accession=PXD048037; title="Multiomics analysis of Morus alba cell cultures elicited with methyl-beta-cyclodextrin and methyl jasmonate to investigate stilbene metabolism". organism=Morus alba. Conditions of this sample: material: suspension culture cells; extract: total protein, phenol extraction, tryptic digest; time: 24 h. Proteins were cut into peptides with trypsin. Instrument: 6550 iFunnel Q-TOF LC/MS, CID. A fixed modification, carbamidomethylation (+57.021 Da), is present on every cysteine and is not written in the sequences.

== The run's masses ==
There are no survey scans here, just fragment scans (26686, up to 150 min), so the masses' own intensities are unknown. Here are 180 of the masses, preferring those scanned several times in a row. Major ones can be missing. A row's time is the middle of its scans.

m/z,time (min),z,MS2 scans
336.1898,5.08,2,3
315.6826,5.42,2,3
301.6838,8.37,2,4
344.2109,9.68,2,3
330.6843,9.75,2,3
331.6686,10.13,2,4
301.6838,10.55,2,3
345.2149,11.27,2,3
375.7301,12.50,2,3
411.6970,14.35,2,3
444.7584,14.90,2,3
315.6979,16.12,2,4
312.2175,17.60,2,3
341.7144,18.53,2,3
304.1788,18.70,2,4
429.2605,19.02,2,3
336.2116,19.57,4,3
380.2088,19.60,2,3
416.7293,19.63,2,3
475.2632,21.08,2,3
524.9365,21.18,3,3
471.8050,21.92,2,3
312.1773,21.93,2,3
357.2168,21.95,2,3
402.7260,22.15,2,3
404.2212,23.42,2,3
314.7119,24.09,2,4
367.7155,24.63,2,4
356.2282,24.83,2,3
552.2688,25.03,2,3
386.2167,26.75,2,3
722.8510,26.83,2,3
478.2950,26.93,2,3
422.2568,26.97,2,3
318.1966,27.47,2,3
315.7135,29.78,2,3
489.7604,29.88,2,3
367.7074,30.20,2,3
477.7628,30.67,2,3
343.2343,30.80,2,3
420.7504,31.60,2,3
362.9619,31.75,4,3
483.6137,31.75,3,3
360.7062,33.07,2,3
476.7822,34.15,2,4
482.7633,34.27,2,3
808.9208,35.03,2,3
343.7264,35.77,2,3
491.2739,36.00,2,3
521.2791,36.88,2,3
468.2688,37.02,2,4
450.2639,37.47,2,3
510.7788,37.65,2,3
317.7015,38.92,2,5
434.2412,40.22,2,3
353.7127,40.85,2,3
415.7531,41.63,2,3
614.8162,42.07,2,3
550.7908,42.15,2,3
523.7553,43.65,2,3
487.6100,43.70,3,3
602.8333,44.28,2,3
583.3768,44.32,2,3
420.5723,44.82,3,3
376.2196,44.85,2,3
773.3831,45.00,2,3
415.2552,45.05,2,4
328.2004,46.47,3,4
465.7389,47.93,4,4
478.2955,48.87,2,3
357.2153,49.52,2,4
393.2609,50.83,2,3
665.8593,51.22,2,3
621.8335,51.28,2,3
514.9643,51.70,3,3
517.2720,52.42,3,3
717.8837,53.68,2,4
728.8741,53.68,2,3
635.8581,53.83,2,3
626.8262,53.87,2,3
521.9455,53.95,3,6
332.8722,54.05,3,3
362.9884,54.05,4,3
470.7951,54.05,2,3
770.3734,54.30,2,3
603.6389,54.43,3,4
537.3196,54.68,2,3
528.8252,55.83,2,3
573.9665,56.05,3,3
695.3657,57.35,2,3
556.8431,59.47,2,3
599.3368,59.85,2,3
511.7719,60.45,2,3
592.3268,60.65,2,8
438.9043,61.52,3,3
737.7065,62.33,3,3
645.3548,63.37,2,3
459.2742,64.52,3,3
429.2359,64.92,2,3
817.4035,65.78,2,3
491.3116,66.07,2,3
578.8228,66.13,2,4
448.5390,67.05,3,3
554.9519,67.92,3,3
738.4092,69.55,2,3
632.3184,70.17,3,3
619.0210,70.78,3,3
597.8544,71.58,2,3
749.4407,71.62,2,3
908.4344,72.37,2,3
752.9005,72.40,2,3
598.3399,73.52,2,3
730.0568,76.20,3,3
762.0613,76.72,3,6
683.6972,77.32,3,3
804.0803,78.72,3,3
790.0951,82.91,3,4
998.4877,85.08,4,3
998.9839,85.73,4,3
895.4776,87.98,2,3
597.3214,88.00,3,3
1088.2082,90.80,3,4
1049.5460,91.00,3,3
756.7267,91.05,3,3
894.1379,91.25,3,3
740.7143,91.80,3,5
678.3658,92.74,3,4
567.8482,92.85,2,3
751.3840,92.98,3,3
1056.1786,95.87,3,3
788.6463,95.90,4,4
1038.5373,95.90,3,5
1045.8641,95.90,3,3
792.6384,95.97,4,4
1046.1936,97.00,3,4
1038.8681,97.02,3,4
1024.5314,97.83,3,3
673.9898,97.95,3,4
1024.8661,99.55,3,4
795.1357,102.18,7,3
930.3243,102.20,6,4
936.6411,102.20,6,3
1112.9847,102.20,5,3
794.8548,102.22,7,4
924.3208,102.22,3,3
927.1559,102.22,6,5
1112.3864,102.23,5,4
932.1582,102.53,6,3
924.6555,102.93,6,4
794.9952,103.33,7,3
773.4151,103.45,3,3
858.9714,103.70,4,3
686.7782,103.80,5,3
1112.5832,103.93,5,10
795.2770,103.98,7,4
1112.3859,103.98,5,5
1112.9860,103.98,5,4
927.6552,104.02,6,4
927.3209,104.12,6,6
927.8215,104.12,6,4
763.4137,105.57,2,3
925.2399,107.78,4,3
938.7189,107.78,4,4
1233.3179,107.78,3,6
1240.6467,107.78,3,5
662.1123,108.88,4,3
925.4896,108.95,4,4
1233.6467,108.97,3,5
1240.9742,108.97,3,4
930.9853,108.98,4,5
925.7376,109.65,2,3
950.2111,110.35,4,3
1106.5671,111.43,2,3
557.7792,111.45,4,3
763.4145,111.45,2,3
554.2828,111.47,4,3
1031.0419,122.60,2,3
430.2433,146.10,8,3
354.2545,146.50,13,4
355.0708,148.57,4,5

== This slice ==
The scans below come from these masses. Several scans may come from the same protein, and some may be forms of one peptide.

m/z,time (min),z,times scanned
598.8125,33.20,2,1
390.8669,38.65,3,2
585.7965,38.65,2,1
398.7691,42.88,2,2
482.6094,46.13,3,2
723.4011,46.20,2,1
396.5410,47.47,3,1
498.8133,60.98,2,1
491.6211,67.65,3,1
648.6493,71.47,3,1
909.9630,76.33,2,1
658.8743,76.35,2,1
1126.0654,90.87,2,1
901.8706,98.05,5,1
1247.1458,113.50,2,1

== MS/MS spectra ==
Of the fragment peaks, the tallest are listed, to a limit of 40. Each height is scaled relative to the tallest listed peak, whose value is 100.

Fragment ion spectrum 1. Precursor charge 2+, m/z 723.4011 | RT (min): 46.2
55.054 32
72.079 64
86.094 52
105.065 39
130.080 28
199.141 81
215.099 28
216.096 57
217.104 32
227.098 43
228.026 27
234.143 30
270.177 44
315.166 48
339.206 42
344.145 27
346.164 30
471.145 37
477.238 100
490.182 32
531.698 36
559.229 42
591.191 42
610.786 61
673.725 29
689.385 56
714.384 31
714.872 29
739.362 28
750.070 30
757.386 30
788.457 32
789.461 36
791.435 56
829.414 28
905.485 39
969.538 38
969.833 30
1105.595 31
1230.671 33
Candidate peptides: {"VVAASLNPIDYKR": 0.90}
Fragment matches:
199.141: b2
72.079: immonium V
791.435: y6
86.094: immonium L/I
315.166: internal-SLN
270.177: b3
905.485: y7
1230.671: y11-NH3
1105.595: y9
714.384: parent-H2O^2

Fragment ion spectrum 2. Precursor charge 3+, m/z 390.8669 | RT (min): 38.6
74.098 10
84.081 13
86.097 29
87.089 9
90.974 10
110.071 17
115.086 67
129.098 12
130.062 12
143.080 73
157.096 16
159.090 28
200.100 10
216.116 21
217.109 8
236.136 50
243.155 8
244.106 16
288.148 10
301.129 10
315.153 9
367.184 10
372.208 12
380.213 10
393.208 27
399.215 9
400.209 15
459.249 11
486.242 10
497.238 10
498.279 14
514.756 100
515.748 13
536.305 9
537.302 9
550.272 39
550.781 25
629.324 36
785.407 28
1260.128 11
Candidate peptides: {"AAGWGVMVSHR": 0.99}
Fragment matches:
514.756: y9^2
143.080: b2
115.086: a2
550.272: y10^2
629.324: y5
785.407: y7
159.090: immonium W
393.208: y7^2
110.071: immonium H
157.096: internal-GV
244.106: internal-GW
498.279: y4
200.100: b3
486.242: y8^2
367.184: y10^3
301.129: internal-GWG
399.215: y3

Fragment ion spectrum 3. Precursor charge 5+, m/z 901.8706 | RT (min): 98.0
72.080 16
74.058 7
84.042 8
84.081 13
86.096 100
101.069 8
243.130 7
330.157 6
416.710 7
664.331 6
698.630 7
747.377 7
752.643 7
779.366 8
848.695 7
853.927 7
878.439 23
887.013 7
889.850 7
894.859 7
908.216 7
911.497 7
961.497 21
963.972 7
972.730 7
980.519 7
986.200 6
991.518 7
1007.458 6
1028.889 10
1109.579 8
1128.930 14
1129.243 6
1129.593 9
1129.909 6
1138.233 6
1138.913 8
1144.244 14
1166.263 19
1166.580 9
Candidate peptides: no confident match

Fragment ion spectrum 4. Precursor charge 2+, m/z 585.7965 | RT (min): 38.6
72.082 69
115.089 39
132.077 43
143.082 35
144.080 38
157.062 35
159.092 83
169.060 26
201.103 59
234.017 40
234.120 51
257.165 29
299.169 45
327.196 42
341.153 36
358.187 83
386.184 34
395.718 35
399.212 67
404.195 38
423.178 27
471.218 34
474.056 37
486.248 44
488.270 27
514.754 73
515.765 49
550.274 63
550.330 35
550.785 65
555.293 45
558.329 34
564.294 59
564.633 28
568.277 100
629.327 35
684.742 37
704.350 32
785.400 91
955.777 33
Same neutral mass as scan 2, at another charge and at about the same time. Recurring here: that scan's b2, y3, y5, y7, y8^2, y9^2 and y10^2.
Candidate peptides: {"AAGWGVMVSHR": 0.99}
Fragment matches:
785.400: y7
358.187: a4
159.092: immonium W
514.754: y9^2
72.082: immonium V
399.212: y3
550.274: y10^2
486.248: y8^2
143.082: b2
629.327: y5
386.184: b4

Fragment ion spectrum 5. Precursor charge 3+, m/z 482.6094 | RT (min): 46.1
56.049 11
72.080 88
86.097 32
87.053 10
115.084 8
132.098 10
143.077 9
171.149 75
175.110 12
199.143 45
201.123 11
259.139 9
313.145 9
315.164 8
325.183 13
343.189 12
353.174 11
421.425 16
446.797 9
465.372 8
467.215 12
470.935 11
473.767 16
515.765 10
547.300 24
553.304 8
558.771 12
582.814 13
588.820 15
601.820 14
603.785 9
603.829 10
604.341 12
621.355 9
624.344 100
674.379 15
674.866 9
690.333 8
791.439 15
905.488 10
The same neutral mass as scan 1, in a different charge state and at about the same time. The peaks in common include that scan's b2, y6 and y7.
Candidate peptides: {"VVAASLNPIDYKR": 0.90}
Fragment matches:
624.344: y11^2
72.080: immonium V
171.149: a2
199.143: b2
86.097: immonium L/I
791.439: y6
588.820: y10^2
201.123: internal-SL
905.488: y7
553.304: y9^2
315.164: internal-SLN

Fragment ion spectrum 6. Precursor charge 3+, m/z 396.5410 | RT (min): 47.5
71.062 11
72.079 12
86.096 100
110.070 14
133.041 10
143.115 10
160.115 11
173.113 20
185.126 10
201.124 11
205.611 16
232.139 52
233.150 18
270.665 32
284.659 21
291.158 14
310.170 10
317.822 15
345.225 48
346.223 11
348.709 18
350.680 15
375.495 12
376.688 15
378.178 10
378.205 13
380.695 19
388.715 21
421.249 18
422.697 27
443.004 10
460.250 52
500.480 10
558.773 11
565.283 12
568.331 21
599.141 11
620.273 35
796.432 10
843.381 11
Candidate peptides: {"AVHLFCDIGR": 0.95}
Fragment matches:
86.096: immonium L/I
460.250: y4
232.139: y2
345.225: y3
620.273: y5
568.331: b5
173.113: y3^2
421.249: b4
110.070: immonium H
72.079: immonium V
843.381: b7
133.041: immonium C(cam)

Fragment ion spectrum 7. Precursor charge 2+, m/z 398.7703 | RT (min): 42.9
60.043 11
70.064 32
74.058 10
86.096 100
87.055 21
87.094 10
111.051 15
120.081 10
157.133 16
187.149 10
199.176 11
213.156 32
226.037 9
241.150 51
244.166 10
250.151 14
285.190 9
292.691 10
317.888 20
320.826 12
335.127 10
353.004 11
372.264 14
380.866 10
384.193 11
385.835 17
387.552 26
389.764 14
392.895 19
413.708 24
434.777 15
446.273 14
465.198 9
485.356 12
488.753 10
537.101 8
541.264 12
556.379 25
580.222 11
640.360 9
Candidate peptides: {"[Formyl]-VIALKPK": 0.50, "[Formyl]-VLALKPK": 0.25}
Fragment matches (best match):
86.096: immonium L/I
241.150: b2
213.156: a2
70.064: immonium P
556.379: y5
372.264: y3
389.764: parent-H2O^2
244.166: y2

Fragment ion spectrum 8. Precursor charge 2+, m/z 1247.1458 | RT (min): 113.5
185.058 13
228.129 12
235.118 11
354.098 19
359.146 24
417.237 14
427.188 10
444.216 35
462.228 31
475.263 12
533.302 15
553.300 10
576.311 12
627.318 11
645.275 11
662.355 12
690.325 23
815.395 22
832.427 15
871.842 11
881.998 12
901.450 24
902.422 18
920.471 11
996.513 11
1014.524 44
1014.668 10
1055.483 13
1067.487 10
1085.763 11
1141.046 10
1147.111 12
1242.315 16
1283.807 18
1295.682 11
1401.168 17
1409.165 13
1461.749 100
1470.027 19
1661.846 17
Candidate peptides: {"NLSFVEAASLPLAIETAYEGLER": 0.60}
Fragment matches:
1461.749: y13
1014.524: b10-H2O
444.216: b4-H2O
462.228: b4
901.450: b9-H2O
690.325: b6
815.395: b8-NH3
902.422: b9-NH3
1661.846: y15
832.427: b8
417.237: y3
228.129: b2
1295.682: b13-H2O
1067.487: y9

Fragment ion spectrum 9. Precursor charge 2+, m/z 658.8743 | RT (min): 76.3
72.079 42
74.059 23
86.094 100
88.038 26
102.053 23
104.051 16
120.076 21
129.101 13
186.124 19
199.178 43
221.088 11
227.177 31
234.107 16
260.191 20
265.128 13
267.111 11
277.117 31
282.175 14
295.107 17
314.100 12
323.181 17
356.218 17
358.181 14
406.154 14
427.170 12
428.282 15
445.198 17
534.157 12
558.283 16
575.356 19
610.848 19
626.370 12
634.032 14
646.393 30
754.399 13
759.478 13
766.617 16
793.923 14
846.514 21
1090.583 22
Candidate peptides: {"LLEDSLAFPALK": 0.99}
Fragment matches:
86.094: immonium L/I
199.178: a2
227.177: b2
646.393: y6
88.038: immonium D
1090.583: y10
846.514: y8
575.356: y5
356.218: b3
558.283: b5
428.282: y4
759.478: y7

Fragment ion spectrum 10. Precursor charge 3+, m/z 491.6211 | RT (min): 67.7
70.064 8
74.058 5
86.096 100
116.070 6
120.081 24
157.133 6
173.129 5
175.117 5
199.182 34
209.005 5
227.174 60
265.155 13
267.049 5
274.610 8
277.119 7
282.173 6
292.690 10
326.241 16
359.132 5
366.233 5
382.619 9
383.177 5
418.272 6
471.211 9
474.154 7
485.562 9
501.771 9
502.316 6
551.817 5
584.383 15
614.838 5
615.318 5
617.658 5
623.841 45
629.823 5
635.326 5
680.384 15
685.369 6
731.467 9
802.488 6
Relative to scan 9, this peptide measures about 156.11 Da heavier. The peaks in common include scan 9's b2. Shifted by that mass: that scan's y4 to 584.383 (y5 here), y5 to 731.467 (y6 here), y6 to 802.488 (y7 here).
Candidate peptides: {"LLEDSLAFPALKR": 0.99}
Fragment matches:
86.096: immonium L/I
227.174: b2
623.841: y11^2
199.182: a2
120.081: immonium F
680.384: y12^2
584.383: y5
731.467: y6
70.064: immonium P
802.488: y7
366.233: y6^2
615.318: y11-NH3^2
614.838: y11-H2O^2
175.117: y1

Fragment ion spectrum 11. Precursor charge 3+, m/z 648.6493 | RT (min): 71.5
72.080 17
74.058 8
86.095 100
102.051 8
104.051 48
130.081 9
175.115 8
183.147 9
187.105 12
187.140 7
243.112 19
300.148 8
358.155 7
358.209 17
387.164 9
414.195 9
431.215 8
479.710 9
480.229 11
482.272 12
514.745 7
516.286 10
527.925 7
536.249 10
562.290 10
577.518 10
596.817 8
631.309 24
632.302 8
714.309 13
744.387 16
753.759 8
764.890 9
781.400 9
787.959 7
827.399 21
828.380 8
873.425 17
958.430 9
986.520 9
Candidate peptides: {"NQADVDAIMLEIDGTPNK": 0.99}
Fragment matches:
86.095: immonium L/I
104.051: immonium M
631.309: y6
827.399: b8
243.112: b2
358.209: y3
873.425: y8
72.080: immonium V
744.387: y7
714.309: b7
516.286: y5
986.520: y9
958.430: b9

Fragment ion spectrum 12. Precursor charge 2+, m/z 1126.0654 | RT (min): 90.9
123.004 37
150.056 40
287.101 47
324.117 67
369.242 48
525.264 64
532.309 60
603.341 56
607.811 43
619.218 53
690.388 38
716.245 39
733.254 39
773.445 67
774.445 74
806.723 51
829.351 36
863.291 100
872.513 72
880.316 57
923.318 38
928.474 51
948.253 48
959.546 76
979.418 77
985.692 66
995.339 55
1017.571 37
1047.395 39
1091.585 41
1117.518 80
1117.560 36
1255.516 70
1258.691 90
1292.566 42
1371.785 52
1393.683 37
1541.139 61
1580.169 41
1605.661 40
Candidate peptides: {"SGETEDNFIADLSVGLASGQIK": 0.90}
Fragment matches:
863.291: b8-NH3
1258.691: y13
959.546: y10
872.513: y9
773.445: y8
532.309: y5
880.316: b8
603.341: y6
619.218: b6
1371.785: y14
1292.566: b12
733.254: b7
716.245: b7-NH3
1117.560: parent-NH3^2

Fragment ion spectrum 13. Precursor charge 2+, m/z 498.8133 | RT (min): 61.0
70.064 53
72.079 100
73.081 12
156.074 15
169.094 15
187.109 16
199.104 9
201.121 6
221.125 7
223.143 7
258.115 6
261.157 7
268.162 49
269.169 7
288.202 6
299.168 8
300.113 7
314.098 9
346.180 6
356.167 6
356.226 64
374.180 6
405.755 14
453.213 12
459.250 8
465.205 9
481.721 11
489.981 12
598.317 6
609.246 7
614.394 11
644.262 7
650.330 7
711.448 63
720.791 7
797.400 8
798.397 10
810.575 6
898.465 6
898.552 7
Candidate peptides: {"VSVPLVNLR": 0.98}
Fragment matches:
72.079: immonium V
356.226: y6^2
711.448: y6
70.064: immonium P
268.162: b3-H2O
187.109: b2
169.094: b2-H2O
405.755: y7^2
73.081: immonium V iso1
614.394: y5
288.202: y2

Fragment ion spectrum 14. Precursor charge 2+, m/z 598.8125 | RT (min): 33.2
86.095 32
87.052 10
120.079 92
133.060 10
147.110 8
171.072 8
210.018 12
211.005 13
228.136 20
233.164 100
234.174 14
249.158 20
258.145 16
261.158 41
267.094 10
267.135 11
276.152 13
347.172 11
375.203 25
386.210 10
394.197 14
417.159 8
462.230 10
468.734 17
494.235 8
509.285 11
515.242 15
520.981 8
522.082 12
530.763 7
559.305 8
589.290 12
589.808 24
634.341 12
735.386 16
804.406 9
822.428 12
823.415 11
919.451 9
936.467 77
Candidate peptides: {"FLNSTGSTLEK": 0.99}
Fragment matches:
233.164: a2
120.079: immonium F
936.467: y9
261.158: b2
86.095: immonium L/I
375.203: b3
589.808: parent-H2O^2
228.136: internal-LN
468.734: y9^2
258.145: y2-H2O
735.386: y7
276.152: y2
634.341: y6
822.428: y8
462.230: b4
919.451: y9-NH3
804.406: y8-H2O
147.110: y1
559.305: y5-H2O

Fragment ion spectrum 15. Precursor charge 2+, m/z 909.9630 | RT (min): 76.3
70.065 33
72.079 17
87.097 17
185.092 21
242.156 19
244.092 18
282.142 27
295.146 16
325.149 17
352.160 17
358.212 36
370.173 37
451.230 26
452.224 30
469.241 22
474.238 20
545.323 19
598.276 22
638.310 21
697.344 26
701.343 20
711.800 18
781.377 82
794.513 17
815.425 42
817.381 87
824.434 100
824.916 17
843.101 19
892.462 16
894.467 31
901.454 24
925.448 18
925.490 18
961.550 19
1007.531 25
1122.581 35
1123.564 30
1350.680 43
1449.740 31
Candidate peptides: {"GNPTVEVDLITDNLYR": 0.90}
Fragment matches:
824.434: y14^2
781.377: y6
1350.680: y11
815.425: y14-H2O^2
370.173: b4
1122.581: y9
70.065: immonium P
894.467: y7
1449.740: y12
451.230: b5-H2O
697.344: b7
1007.531: y8
901.454: parent-NH3^2
469.241: b5
598.276: b6
925.448: b9
352.160: b4-H2O
72.079: immonium V

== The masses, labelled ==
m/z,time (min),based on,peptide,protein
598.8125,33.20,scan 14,FLNSTGSTLEK,Quinone oxidoreductase-like protein (W9S0M4)
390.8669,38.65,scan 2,AAGWGVMVSHR,phosphopyruvate hydratase (W9SEQ1)
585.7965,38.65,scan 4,AAGWGVMVSHR,phosphopyruvate hydratase (W9SEQ1)
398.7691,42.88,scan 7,[Formyl]-VIALKPK (only a guess),"Quinone oxidoreductase-like protein (W9S0M4), if the peptide is right"
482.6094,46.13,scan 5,VVAASLNPIDYKR,Quinone oxidoreductase-like protein (W9S0M4)
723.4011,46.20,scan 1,VVAASLNPIDYKR,Quinone oxidoreductase-like protein (W9S0M4)
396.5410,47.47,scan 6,AVHLFCDIGR,Alpha-soluble NSF attachment protein (W9QCB6)
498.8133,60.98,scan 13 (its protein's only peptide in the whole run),VSVPLVNLR,Purple acid phosphatase (W9SPY4) (rests on one peptide)
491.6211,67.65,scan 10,LLEDSLAFPALKR,SHSP domain-containing protein (W9QV68)
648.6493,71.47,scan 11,NQADVDAIMLEIDGTPNK,phosphopyruvate hydratase (W9SEQ1)
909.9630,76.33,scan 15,GNPTVEVDLITDNLYR,phosphopyruvate hydratase (W9SEQ1)
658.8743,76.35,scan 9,LLEDSLAFPALK,SHSP domain-containing protein (W9QV68)
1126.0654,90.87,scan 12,SGETEDNFIADLSVGLASGQIK,phosphopyruvate hydratase (W9SEQ1)
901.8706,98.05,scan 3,no label,-
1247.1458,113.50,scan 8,NLSFVEAASLPLAIETAYEGLER (uncertain),"Quinone oxidoreductase-like protein (W9S0M4), if the peptide is right"

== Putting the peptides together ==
- Scans 1, 5 and 14: 2 peptides of Quinone oxidoreductase-like protein (L484_020497, W9S0M4, Morus notabilis). These scans cover residues 51-63 and 266-276 of its 323 residues. Scans 7 and 8 may belong here too.
- Scans 2, 4, 11, 12 and 15: 4 peptides of phosphopyruvate hydratase (L484_004312, W9SEQ1, Morus notabilis). These scans cover residues 80-95, 147-164 and 434-466 of its 538 residues.
- Scans 9 and 10: 2 peptides of SHSP domain-containing protein (L484_002575, W9QV68, Morus notabilis). These scans cover residues 112-124 of its 235 residues.